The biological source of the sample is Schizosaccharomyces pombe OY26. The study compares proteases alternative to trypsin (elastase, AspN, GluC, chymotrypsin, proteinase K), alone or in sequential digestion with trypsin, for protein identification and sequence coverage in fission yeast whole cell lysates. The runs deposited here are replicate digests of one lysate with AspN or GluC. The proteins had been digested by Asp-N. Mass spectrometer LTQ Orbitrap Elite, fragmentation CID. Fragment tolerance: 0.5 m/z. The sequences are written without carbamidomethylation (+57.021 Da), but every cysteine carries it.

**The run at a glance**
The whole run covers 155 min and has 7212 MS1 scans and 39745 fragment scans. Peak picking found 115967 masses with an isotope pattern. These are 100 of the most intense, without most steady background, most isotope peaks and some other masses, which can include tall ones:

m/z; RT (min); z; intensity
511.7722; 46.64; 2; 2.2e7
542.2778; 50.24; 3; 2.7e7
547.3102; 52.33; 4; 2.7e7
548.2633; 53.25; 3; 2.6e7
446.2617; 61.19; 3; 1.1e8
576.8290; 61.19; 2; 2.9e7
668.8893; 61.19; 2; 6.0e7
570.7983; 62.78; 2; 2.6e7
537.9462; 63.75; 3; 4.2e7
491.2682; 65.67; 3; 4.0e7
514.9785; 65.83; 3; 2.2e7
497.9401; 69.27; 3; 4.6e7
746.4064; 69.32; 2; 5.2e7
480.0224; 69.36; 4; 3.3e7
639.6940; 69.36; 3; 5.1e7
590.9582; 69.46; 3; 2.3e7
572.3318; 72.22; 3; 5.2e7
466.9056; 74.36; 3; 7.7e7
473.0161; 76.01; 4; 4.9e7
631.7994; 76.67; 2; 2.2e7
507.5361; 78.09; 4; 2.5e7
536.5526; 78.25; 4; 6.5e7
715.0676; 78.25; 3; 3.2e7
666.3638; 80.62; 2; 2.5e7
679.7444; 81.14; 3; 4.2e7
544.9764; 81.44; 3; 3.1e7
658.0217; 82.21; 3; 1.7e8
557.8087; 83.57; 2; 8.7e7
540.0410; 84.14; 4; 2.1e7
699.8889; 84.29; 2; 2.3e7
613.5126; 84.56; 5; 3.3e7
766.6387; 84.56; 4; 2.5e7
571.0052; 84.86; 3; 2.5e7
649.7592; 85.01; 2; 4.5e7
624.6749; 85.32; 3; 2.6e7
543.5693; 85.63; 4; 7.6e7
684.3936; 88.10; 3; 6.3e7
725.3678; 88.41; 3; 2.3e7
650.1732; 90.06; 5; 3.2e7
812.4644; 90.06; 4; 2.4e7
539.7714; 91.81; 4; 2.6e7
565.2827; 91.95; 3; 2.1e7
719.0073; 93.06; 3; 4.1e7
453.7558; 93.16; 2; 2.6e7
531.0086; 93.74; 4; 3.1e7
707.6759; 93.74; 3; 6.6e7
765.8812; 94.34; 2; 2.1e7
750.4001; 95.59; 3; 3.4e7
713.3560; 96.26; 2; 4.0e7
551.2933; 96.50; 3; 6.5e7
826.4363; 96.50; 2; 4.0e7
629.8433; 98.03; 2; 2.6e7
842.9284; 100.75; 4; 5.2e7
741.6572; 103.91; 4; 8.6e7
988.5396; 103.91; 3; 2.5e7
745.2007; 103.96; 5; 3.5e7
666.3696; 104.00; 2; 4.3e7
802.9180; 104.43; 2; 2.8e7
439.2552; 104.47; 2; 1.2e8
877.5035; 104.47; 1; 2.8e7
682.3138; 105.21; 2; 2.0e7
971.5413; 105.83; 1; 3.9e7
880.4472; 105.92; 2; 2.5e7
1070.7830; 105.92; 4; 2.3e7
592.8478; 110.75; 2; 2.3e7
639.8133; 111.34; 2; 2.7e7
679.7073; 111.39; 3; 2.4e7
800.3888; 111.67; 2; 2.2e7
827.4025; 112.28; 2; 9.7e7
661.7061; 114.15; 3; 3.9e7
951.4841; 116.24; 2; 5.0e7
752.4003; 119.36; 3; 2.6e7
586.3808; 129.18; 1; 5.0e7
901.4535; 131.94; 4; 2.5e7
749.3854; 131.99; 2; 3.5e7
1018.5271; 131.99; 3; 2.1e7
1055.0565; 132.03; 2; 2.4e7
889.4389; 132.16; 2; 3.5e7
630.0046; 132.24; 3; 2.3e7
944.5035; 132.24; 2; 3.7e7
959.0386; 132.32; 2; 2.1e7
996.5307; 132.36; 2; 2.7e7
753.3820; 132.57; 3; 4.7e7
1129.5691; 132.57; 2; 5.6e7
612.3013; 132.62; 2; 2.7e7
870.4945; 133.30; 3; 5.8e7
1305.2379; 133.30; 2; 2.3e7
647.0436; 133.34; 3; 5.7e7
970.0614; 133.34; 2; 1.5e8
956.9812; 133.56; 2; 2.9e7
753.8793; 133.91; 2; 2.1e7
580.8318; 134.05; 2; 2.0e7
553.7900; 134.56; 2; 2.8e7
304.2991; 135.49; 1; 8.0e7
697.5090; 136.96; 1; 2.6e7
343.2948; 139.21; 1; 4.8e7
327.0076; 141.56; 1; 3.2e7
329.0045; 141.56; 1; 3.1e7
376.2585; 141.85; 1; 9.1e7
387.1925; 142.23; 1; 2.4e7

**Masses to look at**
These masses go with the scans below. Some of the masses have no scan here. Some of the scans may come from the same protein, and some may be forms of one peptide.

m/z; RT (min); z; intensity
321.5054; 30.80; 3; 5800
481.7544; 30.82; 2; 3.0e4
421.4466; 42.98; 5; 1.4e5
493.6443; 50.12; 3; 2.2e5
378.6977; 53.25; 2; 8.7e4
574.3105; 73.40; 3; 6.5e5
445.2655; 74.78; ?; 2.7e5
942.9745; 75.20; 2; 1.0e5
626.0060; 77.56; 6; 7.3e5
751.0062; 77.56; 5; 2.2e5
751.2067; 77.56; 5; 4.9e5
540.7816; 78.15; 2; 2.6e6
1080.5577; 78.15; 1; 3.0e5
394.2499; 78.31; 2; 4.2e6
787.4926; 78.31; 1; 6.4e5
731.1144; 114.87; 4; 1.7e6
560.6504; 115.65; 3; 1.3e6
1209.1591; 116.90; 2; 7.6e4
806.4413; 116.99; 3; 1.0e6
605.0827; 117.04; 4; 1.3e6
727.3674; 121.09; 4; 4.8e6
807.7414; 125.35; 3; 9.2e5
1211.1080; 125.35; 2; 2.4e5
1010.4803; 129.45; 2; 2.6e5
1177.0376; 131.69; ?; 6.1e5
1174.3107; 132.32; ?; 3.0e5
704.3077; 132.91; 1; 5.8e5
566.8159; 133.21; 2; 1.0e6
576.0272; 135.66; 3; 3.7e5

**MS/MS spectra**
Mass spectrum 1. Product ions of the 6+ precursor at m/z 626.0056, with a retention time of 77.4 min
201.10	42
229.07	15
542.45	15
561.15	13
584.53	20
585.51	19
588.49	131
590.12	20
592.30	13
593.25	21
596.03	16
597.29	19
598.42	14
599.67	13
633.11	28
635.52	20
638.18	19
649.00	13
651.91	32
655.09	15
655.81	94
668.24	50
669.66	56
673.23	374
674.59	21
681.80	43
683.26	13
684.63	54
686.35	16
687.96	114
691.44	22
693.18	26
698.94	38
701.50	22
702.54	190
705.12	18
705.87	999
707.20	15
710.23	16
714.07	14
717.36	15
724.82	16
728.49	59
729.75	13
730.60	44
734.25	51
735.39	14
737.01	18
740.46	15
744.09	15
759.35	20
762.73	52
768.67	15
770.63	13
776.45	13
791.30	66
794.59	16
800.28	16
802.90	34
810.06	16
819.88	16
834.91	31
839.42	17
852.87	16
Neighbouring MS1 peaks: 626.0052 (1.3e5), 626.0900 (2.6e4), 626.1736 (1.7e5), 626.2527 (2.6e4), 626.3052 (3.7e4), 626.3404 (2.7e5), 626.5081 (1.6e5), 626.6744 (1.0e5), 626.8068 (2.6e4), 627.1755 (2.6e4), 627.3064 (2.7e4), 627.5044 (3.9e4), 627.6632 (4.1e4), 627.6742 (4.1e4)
Peak assignments: y12(2+) at 655.81, b18(3+) at 705.87, a2 at 201.10
Ranked matches:
#1 DLYSINHGQVEMNPRRFGGTAPLVKLGAHFKKVA 0.90
Source protein: Probable UTP--glucose-1-phosphate uridylyltransferase (fyu1, P78811)

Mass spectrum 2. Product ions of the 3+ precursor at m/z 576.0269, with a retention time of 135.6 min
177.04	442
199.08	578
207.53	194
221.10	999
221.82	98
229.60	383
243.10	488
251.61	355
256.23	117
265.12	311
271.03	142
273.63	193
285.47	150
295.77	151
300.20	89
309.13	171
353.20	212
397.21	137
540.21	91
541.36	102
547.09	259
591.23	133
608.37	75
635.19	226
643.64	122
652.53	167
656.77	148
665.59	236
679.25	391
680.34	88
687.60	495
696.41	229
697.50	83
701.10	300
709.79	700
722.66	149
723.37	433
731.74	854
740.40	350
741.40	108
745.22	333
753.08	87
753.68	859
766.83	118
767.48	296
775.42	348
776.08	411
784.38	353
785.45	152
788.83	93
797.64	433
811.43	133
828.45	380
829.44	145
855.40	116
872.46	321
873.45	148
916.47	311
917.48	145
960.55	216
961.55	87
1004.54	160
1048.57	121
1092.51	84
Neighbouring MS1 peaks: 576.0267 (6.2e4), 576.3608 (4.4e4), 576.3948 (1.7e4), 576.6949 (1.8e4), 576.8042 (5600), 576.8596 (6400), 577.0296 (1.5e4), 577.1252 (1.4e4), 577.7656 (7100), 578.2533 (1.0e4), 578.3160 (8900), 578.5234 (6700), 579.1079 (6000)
Peak assignments: nothing assigned
Ranked matches: no reliable match

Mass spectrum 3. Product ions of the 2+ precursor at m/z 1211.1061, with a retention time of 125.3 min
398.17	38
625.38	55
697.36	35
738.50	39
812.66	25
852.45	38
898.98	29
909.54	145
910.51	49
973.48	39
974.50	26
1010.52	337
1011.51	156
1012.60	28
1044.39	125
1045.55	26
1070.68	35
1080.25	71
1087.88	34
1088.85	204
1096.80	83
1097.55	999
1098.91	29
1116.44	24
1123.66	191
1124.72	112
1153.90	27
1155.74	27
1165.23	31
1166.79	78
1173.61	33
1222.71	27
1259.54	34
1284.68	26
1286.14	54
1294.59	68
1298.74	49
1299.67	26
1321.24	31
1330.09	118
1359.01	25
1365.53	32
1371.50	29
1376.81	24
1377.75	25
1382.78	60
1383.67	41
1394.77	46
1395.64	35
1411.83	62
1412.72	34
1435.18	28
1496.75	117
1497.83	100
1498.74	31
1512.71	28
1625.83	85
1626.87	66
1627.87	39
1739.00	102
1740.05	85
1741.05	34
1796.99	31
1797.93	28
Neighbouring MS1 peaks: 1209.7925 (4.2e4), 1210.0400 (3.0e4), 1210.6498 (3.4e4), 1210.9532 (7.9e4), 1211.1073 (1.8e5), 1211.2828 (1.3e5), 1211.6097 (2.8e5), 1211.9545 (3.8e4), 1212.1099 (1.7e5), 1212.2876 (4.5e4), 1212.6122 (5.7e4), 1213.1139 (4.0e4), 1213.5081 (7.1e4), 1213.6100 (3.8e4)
Peak assignments: y3 +LEH at 398.17, y5 +NI at 625.38, y6 +L at 738.50, y7 +N at 852.45, y8 +G at 909.54, y9 +T at 1010.52, y10 +I at 1123.66, y11 +V at 1222.71, y12 +C at 1382.78, y13 +N at 1496.75, y14 +E at 1625.83, y15 +L at 1739.00, b12 at 1298.74, b13 +I at 1411.83, b14 +T at 1512.71, b17 +GNL at 1796.99, b13-NH3 at 1394.77, y8+i at 910.51, y10+i at 1124.72, b12+i at 1299.67, y12+i at 1383.67, b13-NH3+i at 1395.64, b13+i at 1412.72, y13+i at 1497.83, y14+i at 1626.87, y15+i at 1740.05, b17+i at 1797.93
Ranked matches:
#1 DIPNGSVLENCVITGNLNILEH 0.99
Source protein: Probable UTP--glucose-1-phosphate uridylyltransferase (fyu1, P78811)

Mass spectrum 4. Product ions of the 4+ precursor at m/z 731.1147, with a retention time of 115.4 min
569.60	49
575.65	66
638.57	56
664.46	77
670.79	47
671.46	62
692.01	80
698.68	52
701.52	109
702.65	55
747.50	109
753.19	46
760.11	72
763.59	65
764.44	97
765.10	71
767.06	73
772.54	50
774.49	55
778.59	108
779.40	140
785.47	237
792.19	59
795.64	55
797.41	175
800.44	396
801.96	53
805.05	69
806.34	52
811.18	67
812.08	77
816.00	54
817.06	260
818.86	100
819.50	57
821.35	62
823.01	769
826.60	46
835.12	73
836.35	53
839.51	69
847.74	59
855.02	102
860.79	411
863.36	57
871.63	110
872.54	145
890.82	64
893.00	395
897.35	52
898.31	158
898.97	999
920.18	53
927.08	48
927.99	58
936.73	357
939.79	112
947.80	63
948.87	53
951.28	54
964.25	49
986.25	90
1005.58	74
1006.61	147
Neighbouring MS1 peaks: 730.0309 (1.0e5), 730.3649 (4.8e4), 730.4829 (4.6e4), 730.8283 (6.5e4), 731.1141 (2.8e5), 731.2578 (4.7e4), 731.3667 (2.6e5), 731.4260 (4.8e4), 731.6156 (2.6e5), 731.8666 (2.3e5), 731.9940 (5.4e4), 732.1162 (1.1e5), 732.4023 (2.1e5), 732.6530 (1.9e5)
Peak assignments: y13(2+) at 764.44, y16(2+) +ETN at 936.73, y17(2+) +V at 986.25, y18(3+) +M at 701.52, y21(3+) +LNH at 823.01, y22(3+) +I at 860.79
Ranked matches:
#1 DLNILNHMVETNAEYLM(ox)ELTNKTKA 0.98
Source protein: Probable UTP--glucose-1-phosphate uridylyltransferase (fyu1, P78811)

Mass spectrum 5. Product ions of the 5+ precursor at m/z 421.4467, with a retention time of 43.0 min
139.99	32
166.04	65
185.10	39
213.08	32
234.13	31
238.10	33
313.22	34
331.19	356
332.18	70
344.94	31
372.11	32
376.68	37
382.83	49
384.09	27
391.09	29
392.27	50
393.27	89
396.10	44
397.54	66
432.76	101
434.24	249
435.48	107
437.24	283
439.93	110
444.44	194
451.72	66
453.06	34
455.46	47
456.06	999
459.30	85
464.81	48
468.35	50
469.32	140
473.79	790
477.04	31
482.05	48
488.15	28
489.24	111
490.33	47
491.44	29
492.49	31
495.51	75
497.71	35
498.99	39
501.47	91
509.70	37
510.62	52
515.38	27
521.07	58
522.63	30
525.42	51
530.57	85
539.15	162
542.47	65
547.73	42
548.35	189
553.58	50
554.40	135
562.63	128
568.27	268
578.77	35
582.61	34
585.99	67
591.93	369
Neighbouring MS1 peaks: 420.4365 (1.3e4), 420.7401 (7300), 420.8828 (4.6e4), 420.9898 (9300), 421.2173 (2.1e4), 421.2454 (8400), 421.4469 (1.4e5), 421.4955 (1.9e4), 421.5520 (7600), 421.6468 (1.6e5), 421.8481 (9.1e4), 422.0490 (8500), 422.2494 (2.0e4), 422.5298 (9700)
Peak assignments: nothing assigned
Ranked matches: no peptide assigned

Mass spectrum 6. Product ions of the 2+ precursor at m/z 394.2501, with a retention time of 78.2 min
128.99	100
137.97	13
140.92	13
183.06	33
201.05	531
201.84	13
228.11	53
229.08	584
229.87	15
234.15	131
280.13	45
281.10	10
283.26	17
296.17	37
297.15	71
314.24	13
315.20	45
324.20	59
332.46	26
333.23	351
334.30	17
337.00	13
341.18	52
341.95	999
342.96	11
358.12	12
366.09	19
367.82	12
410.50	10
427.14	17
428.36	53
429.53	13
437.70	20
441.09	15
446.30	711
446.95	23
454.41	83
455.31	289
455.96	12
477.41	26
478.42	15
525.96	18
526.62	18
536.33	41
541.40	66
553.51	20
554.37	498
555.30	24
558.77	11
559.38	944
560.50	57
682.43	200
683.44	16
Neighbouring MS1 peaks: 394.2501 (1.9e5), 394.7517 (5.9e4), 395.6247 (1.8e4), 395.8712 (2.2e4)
Peak assignments: y2 +KS at 234.15, y3 +V at 333.23, y4 +L at 446.30, y5 +L at 559.38, y5(2+) at 280.13, b2 +DL at 229.08, b4 +LL at 455.31, b5 +V at 554.37, b6 +K at 682.43, b6(2+) at 341.95, y3-H2O at 315.20, y4-H2O at 428.36, y5-H2O at 541.40, b3-H2O at 324.20, b5-H2O at 536.33, a2 at 201.05, y4-H2O+i at 429.53, b5+i at 555.30, y5+i at 560.50, b6+i at 683.44
Ranked matches:
#1 DLLLVKS 0.99
Source protein: Probable UTP--glucose-1-phosphate uridylyltransferase (fyu1, P78811)

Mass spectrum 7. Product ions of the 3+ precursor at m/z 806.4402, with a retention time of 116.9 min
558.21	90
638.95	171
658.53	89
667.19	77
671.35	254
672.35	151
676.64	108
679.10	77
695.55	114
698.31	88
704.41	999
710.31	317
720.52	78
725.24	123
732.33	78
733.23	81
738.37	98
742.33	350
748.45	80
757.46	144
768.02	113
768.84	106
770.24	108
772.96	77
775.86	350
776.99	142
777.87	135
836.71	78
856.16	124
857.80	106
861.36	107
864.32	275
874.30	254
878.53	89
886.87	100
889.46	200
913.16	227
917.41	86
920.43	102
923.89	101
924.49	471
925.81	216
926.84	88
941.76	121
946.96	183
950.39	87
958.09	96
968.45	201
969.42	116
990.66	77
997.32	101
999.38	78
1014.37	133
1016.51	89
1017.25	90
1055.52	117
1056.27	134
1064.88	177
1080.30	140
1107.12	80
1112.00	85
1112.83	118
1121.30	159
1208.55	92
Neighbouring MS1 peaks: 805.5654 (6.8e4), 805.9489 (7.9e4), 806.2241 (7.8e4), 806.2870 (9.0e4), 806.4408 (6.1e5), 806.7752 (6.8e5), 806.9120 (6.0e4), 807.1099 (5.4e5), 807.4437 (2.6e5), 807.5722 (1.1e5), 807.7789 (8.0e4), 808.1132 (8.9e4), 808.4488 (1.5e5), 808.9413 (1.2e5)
Peak assignments: y16(2+) at 874.30, y18(2+) +HI at 999.38, b5 at 558.21, b6 +I at 671.35, b9 +PSI at 968.45, b18(2+) at 1014.37, b19(2+) +T at 1064.88, b20(2+) +I at 1121.30, y7-H2O at 738.37, y14-H2O(2+) at 772.96, b13(2+) or b19(3+) at 710.31, b9+i at 969.42
Ranked matches:
#1 DFSAHIPSIPKILELDHLTITG 0.99
Source protein: Probable UTP--glucose-1-phosphate uridylyltransferase (fyu1, P78811)

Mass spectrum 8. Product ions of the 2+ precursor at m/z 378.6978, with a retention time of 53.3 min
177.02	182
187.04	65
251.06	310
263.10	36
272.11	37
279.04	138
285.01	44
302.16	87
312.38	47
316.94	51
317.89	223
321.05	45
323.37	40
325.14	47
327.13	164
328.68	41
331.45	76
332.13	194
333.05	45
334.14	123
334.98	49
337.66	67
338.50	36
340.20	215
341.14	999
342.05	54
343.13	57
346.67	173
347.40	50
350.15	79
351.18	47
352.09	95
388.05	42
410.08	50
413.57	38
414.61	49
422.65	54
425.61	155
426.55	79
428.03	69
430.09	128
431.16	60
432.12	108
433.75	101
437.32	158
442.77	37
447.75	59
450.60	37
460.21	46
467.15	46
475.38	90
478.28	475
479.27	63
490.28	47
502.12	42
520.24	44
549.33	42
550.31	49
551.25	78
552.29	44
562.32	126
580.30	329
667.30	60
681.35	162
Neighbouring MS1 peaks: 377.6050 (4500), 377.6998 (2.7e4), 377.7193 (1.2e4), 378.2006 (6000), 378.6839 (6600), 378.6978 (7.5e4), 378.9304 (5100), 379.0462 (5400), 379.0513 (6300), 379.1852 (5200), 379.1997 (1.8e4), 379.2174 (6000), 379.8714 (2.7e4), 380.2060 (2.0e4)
Peak assignments: y2 +TG at 177.02, b2 +HI at 251.06, b3 +T at 352.09, b4 +D at 467.15, b5 +L at 580.30, b6 +T at 681.35, b6(2+) at 341.14, y3-H2O at 272.11, b3-H2O at 334.14, b5-H2O at 562.32
Ranked matches:
#1 HITDLTG 0.75

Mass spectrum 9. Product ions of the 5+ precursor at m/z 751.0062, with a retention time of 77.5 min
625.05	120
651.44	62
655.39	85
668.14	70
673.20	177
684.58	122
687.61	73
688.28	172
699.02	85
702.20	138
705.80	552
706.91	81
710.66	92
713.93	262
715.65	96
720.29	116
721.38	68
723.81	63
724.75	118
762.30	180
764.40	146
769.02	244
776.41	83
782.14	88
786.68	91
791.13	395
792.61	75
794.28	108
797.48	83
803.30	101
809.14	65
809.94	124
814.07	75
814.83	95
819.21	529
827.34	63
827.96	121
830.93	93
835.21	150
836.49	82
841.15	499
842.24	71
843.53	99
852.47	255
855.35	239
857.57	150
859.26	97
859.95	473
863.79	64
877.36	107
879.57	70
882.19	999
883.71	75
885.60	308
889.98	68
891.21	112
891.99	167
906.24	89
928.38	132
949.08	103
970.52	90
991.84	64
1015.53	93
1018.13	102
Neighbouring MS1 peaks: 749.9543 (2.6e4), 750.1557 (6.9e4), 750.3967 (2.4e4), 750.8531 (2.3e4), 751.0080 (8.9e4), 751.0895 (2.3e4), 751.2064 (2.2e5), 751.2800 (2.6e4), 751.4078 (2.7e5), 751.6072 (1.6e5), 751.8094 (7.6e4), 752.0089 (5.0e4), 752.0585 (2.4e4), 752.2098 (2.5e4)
Peak assignments: y8 at 857.57, y9 +L at 970.52, y16(2+) at 819.21, b7 at 843.53, b18(3+) at 705.80
Ranked matches:
#1 DLYSINHGQVEMNPRRFGGTAPLVKLGAHFKKVA 0.90
Source protein: Probable UTP--glucose-1-phosphate uridylyltransferase (fyu1, P78811)

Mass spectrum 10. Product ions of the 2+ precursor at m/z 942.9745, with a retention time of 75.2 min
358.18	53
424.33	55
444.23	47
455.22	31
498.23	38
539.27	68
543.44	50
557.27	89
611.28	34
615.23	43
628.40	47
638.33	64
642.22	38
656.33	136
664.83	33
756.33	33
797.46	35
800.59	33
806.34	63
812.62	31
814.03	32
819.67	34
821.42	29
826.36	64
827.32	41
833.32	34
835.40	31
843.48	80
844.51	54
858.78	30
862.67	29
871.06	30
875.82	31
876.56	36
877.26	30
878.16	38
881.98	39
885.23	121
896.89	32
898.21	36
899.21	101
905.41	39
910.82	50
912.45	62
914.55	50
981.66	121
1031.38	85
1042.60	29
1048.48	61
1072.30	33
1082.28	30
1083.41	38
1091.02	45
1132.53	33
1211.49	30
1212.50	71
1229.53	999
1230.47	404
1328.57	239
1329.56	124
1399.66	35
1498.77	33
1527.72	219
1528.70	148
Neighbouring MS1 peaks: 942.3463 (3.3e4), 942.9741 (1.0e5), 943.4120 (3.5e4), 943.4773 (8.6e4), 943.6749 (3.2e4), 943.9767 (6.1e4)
Peak assignments: y3 +PNQ at 358.18, y5 +RQ at 642.22, y6 +N at 756.33, y7 +S at 843.48, y9 +ST at 1031.38, y10 +T at 1132.53, y11 +P at 1229.53, y11(2+) at 615.23, y12 +V at 1328.57, y12(2+) at 664.83, y14 +GI at 1498.77, y15(2+) +L at 806.34, y17(2+) +SA at 885.23, b5 at 444.23, b6 +I at 557.27, b7 +V at 656.33, b11 at 1042.60, b14 +SNR at 1399.66, b15 +Q at 1527.72, y11-H2O at 1211.49, y11-NH3 at 1212.50, b6-H2O at 539.27, b7-H2O at 638.33, a7 at 628.40, y7+i at 844.51, y11+i at 1230.47, y12+i at 1329.56, b15+i at 1528.70
Ranked matches:
#1 DSALGIVPTSTSNRQPNQ 0.99
Source protein: RNA-binding post-transcriptional regulator csx1 (csx1, O13759)

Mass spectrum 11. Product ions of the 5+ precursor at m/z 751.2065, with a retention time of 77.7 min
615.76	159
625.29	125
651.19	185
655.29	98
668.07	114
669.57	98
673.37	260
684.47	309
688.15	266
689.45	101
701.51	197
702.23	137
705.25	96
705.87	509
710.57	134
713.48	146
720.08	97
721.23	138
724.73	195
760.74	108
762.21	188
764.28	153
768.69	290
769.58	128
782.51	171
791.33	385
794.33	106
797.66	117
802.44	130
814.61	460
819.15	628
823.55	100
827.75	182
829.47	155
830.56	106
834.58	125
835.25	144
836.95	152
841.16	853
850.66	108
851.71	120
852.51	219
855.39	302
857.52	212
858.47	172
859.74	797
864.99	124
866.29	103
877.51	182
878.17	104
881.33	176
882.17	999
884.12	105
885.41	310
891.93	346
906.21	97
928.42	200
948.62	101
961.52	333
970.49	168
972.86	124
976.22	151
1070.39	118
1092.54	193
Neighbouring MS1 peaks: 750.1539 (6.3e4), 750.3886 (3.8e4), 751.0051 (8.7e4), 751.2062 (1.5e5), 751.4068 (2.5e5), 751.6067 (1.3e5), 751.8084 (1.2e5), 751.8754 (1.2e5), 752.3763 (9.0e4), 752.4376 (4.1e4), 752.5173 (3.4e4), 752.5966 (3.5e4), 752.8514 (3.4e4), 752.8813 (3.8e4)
Peak assignments: y8 at 857.52, y9 +L at 970.49, y16(2+) at 819.15, b18(3+) at 705.87, b22(3+) at 814.61, b24(3+) +LV at 885.41
Ranked matches:
#1 DLYSINHGQVEMNPRRFGGTAPLVKLGAHFKKVA isolated at M+1 0.85
Source protein: Probable UTP--glucose-1-phosphate uridylyltransferase (fyu1, P78811)

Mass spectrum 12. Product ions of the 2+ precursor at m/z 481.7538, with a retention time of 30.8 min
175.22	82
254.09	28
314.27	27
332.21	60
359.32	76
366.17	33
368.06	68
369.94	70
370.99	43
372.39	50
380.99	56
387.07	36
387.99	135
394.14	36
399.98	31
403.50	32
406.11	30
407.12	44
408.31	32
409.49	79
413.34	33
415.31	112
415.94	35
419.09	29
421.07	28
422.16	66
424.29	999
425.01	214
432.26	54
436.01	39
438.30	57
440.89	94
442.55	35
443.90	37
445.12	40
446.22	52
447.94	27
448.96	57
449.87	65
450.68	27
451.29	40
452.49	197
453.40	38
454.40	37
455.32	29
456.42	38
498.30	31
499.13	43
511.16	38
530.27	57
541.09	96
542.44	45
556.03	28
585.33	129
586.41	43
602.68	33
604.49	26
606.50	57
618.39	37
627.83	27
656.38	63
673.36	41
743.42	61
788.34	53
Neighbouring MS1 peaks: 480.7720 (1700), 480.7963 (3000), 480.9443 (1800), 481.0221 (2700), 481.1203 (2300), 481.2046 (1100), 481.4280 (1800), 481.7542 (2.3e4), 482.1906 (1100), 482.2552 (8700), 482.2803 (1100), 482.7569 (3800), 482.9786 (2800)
Peak assignments: y3 +LAR at 359.32, y8(2+) at 424.29, b8 at 788.34, y5-NH3 at 585.33, y8-H2O(2+) at 415.31, y1 or a2 at 175.22
Ranked matches:
#1 DSSASRLAR 0.99
Source protein: Pumilio domain-containing protein C56F2.08c (SPBC56F2.08c, O60059)

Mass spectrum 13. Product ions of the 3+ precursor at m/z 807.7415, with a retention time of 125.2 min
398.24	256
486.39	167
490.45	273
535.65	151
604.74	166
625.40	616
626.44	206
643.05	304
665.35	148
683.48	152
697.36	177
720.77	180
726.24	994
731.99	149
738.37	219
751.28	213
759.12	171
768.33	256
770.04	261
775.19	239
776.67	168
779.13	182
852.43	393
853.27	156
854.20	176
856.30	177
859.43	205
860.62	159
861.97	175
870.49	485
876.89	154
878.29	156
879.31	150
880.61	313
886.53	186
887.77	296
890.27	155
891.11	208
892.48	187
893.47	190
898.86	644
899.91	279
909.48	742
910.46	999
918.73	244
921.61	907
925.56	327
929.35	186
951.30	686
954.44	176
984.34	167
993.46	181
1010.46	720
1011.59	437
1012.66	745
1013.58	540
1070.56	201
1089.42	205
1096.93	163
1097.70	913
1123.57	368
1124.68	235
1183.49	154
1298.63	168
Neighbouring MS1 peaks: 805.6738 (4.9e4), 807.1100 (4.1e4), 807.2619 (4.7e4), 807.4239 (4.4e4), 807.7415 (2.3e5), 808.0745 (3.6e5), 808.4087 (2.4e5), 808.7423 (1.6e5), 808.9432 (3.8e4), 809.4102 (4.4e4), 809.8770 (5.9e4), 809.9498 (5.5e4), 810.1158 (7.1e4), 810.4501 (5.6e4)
Same neutral mass as scan 3, at another charge and at about the same time. Recurring here: that scan's b12, y3, y5, y6, y7, y8, y9 and y10.
Peak assignments: y3 +LEH at 398.24, y5 +NI at 625.40, y6 +L at 738.37, y7 +N at 852.43, y8 +G at 909.48, y9 +T at 1010.46, y10 +I at 1123.57, y20(2+) at 1096.93, b9 at 925.56, b12 +NCV at 1298.63, b17(2+) at 898.86, b19(2+) +NI at 1012.66, y8-NH3 at 892.48, y9-NH3 at 993.46, b7-H2O at 665.35, b13-H2O(2+) at 697.36, y5+i at 626.44, y7+i at 853.27, y9+i at 1011.59, y10+i at 1124.68
Ranked matches:
#1 DIPNGSVLENCVITGNLNILEH 0.90
Source protein: Probable UTP--glucose-1-phosphate uridylyltransferase (fyu1, P78811)

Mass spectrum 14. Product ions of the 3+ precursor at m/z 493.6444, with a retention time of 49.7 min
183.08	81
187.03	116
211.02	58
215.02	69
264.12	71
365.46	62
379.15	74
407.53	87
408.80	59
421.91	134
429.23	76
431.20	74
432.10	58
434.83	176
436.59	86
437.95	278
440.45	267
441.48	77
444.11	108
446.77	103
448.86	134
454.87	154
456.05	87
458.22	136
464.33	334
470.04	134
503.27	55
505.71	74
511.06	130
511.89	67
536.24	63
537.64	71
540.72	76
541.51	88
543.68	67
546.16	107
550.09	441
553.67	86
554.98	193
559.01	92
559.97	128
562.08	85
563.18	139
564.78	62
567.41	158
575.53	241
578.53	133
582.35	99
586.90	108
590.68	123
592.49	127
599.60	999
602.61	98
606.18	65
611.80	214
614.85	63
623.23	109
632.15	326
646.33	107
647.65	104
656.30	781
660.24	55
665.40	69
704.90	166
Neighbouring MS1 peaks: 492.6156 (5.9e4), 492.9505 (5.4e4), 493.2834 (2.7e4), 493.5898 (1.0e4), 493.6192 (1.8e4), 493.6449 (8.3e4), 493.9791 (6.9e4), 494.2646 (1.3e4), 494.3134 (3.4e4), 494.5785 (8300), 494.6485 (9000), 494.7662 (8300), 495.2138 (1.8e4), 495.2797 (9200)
Peak assignments: y5 at 592.49, y8(2+) +GAH at 429.23, y10(2+) +KL at 550.09, y11(2+) +V at 599.60, y12(2+) +L at 656.30, b13(3+) at 464.33, b3-H2O at 264.12
Ranked matches:
#1 APLVKLGAHFKKVA 0.99
Source protein: Probable UTP--glucose-1-phosphate uridylyltransferase (fyu1, P78811)

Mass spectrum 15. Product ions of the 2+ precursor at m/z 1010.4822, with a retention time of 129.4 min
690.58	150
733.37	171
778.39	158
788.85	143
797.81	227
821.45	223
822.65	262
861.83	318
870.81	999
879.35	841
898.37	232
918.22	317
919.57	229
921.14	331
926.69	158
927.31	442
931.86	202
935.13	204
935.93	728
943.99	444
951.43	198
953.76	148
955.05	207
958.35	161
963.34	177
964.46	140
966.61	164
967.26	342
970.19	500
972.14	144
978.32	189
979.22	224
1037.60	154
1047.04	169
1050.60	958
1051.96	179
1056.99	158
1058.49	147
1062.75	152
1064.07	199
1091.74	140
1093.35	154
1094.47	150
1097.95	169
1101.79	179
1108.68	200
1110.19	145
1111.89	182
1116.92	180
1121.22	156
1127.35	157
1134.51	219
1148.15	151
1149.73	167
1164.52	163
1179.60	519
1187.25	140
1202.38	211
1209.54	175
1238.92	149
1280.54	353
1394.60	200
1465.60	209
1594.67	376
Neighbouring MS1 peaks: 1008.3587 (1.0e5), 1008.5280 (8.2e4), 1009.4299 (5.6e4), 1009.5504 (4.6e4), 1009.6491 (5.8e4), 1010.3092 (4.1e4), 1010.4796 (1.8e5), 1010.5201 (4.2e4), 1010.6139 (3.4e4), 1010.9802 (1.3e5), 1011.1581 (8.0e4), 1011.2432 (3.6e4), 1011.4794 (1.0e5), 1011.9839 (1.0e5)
Peak assignments: y8 at 970.19, b8 at 951.43, b9 +V at 1050.60, b10 +E at 1179.60, b11 +T at 1280.54, b12 +N at 1394.60, b13 +A at 1465.60, b14 +E at 1594.67, b15(2+) +Y at 879.35, b16(2+) +L at 935.93
Ranked matches:
#1 DLNILNHMVETNAEYLM 0.99
Source protein: Probable UTP--glucose-1-phosphate uridylyltransferase (fyu1, P78811)

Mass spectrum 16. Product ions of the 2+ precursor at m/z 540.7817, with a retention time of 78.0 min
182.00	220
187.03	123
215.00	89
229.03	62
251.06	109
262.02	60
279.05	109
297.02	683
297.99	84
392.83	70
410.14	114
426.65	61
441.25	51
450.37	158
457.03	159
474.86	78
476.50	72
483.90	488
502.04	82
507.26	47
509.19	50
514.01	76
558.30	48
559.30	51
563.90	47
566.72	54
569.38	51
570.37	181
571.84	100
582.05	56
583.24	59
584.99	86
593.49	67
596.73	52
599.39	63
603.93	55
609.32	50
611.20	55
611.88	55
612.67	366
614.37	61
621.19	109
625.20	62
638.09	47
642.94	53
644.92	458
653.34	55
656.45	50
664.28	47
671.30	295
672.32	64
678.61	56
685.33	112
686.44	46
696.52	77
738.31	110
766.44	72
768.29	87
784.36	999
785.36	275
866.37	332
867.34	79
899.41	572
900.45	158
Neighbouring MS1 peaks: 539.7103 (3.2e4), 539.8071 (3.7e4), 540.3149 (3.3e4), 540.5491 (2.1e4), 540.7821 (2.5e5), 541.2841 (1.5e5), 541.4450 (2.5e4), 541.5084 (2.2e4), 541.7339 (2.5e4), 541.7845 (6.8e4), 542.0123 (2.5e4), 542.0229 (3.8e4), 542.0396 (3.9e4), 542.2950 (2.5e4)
Peak assignments: y1 +Y at 182.00, y2 +D at 297.02, y3 +I at 410.14, y7 at 738.31, y8 +K at 866.37, b2 +DV at 215.00, b5 +KGG at 457.03, b6 +T at 558.30, b7 +L at 671.30, b8 +I at 784.36, b9 +D at 899.41, b9(2+) at 450.37, y2-H2O at 279.05, b7-H2O at 653.34, b8-H2O at 766.44, a2 at 187.03, b7+i at 672.32, b8+i at 785.36, y8+i at 867.34, b9+i at 900.45
Ranked matches:
#1 DVKGGTLIDY 0.99
Source protein: Probable UTP--glucose-1-phosphate uridylyltransferase (fyu1, P78811)

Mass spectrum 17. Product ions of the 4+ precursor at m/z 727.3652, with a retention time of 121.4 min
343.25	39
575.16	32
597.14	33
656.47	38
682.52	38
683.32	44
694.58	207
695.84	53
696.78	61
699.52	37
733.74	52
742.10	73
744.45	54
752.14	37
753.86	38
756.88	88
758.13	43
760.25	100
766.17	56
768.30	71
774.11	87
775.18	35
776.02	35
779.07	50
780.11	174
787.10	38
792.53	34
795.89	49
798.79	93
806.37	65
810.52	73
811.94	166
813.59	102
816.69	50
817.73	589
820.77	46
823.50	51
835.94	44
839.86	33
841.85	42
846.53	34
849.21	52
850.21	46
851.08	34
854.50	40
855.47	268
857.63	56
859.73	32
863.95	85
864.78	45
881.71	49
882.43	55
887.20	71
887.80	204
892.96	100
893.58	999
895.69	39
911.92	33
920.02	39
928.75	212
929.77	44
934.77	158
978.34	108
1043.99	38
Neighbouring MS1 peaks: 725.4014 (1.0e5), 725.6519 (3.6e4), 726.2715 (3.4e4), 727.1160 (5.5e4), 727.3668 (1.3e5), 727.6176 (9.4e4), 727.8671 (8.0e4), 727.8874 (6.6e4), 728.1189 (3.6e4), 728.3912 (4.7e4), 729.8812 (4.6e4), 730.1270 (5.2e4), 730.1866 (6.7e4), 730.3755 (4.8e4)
Peak assignments: y13(2+) at 756.88, y14(2+) +N at 813.59, y15(2+) +T at 863.95, y16(2+) +E at 928.75, y17(2+) +V at 978.34, y20(3+) +NHM at 780.11, y21(3+) +L at 817.73, y23(3+) +NI at 893.58, b3 +DLN at 343.25, b6 +ILN at 683.32
Ranked matches:
#1 DLNILNHMVETNAEYLMELTNKTKA isolated at M+1 0.35
#2 DLNILNHMVETN(deam)AEYLMELTNKTKA 0.20
#3 DLNILNHMVETNAEYLMELTN(deam)KTKA 0.20
Source protein: Probable UTP--glucose-1-phosphate uridylyltransferase (fyu1, P78811), if the peptide is right

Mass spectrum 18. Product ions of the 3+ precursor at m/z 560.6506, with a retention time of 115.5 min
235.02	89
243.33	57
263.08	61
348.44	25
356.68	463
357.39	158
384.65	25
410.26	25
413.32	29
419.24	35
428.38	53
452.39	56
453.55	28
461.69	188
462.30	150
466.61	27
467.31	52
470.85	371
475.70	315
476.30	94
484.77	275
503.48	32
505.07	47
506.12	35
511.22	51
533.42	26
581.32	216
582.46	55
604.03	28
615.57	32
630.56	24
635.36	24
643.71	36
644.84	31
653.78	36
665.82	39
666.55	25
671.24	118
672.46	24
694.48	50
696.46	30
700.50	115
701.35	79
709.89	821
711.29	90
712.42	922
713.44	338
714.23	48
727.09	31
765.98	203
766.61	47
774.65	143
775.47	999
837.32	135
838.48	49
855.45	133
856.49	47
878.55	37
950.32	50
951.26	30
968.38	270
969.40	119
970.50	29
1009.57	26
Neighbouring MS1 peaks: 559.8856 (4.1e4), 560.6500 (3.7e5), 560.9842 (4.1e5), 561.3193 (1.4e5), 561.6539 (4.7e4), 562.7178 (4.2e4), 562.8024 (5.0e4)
Peak assignments: y6 at 712.42, y6(2+) at 356.68, y7(2+) +I at 413.32, y9 +PS at 1009.57, y13(2+) at 709.89, b2 +DF at 263.08, b6 at 671.24, b7(2+) +P at 384.65, b8 +S at 855.45, b9 +I at 968.38, b9(2+) at 484.77, b10(2+) +P at 533.42, y6-H2O at 694.48, y13-H2O(2+) at 700.50, b8-H2O at 837.32, b9-H2O(2+) at 475.70, b14-H2O(2+) at 765.98, a2 at 235.02, y14-NH3(2+) or b14(2+) at 774.65, y6+i at 713.44, b8-H2O+i at 838.48, b8+i at 856.49, b9+i at 969.40
Ranked matches:
#1 DFSAHIPSIPKILEL 0.99
Source protein: Probable UTP--glucose-1-phosphate uridylyltransferase (fyu1, P78811)

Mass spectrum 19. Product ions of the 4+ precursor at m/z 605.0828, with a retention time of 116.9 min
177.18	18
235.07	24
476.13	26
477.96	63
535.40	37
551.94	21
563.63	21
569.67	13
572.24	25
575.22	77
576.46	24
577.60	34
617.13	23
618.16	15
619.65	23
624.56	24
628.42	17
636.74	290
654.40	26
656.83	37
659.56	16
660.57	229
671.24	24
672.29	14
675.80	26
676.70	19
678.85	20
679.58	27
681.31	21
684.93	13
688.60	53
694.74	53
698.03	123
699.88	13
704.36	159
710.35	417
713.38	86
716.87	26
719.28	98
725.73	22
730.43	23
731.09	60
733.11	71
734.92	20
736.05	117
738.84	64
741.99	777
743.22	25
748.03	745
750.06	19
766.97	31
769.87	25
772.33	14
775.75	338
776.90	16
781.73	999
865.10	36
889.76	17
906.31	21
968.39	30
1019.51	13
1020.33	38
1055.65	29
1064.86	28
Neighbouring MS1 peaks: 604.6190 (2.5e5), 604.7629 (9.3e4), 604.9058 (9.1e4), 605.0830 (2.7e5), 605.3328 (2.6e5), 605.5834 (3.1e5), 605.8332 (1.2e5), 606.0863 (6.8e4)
Same neutral mass as scan 7, in a different charge state and at about the same time. The peaks in common include scan 7's b6, b9 and b19(2+).
Peak assignments: y20(3+) at 719.28, b6 at 671.24, b9 +PSI at 968.39, b19(2+) at 1064.86, b20(3+) +I at 748.03, y18-H2O(3+) at 660.57, a2 at 235.07, b19-H2O(3+) or b19-NH3(3+) at 704.36, b13(2+) or b19(3+) at 710.35, b21(3+) or y14(2+) at 781.73
Ranked matches:
#1 DFSAHIPSIPKILELDHLTITG 0.90
Source protein: Probable UTP--glucose-1-phosphate uridylyltransferase (fyu1, P78811)

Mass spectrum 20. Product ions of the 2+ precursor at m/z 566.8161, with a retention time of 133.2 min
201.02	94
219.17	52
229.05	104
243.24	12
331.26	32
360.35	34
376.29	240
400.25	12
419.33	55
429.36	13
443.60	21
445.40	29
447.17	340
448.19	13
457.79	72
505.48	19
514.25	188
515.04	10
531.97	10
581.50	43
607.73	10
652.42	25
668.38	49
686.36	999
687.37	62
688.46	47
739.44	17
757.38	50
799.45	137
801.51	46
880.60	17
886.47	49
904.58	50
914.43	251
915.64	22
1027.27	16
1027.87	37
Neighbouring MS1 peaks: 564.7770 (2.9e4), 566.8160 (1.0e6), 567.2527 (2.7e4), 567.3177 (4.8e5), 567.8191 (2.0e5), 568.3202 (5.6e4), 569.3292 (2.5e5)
Peak assignments: y2 +LS at 219.17, y4 +LI at 445.40, y7 +PGS at 686.36, y8 +A at 757.38, y9 +F at 904.58, b2 +DI at 229.05, b3 +F at 376.29, b4 +A at 447.17, b8 at 801.51, b9 +I at 914.43, b10 +L at 1027.87, y5-H2O at 514.25, y7-H2O at 668.38, a4 at 419.33, a2 or y2-H2O at 201.02, b4+i at 448.19, y7+i at 687.37
Ranked matches:
#1 DIFAPGSLILS 0.99
Source protein: Subtilase-type proteinase psp3 (psp3, Q9UTS0)

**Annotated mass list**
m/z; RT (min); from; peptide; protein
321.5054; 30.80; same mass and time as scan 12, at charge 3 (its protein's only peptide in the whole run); DSSASRLAR; SPBC56F2.08c (rests on one peptide)
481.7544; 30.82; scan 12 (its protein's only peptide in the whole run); DSSASRLAR; SPBC56F2.08c (rests on one peptide)
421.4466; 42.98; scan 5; unassigned; -
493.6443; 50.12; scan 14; APLVKLGAHFKKVA; fyu1
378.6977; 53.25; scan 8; HITDLTG (uncertain); -
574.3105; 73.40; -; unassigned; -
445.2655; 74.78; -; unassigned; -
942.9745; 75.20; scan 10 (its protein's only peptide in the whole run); DSALGIVPTSTSNRQPNQ; csx1 (rests on one peptide)
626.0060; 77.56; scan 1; DLYSINHGQVEMNPRRFGGTAPLVKLGAHFKKVA; fyu1
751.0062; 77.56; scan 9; DLYSINHGQVEMNPRRFGGTAPLVKLGAHFKKVA; fyu1
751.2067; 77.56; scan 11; DLYSINHGQVEMNPRRFGGTAPLVKLGAHFKKVA isolated at M+1; fyu1
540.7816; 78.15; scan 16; DVKGGTLIDY; fyu1
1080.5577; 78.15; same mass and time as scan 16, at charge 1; DVKGGTLIDY; fyu1
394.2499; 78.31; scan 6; DLLLVKS; fyu1
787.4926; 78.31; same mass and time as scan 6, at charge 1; DLLLVKS; fyu1
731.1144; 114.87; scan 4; DLNILNHMVETNAEYLM(ox)ELTNKTKA; fyu1
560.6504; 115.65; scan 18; DFSAHIPSIPKILEL; fyu1
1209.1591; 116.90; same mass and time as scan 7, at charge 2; DFSAHIPSIPKILELDHLTITG; fyu1
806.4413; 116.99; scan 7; DFSAHIPSIPKILELDHLTITG; fyu1
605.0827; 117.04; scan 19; DFSAHIPSIPKILELDHLTITG; fyu1
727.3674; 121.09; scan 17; DLNILNHMVETNAEYLMELTNKTKA isolated at M+1 (only a guess); fyu1, if the peptide is right
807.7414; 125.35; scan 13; DIPNGSVLENCVITGNLNILEH; fyu1
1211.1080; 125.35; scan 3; DIPNGSVLENCVITGNLNILEH; fyu1
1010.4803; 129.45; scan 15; DLNILNHMVETNAEYLM; fyu1
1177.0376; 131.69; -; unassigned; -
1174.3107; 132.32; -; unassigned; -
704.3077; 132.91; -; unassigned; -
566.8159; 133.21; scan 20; DIFAPGSLILS; psp3
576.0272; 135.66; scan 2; unassigned; -

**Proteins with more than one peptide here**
- Scans 1, 3, 4, 6, 7, 9, 11, 13, 14, 15, 16, 18 and 19: 9 peptides of Probable UTP--glucose-1-phosphate uridylyltransferase (fyu1, P78811). These scans cover residues 259-293, 398-460 and 485-506 of its 506 residues. Scan 17 may belong here too.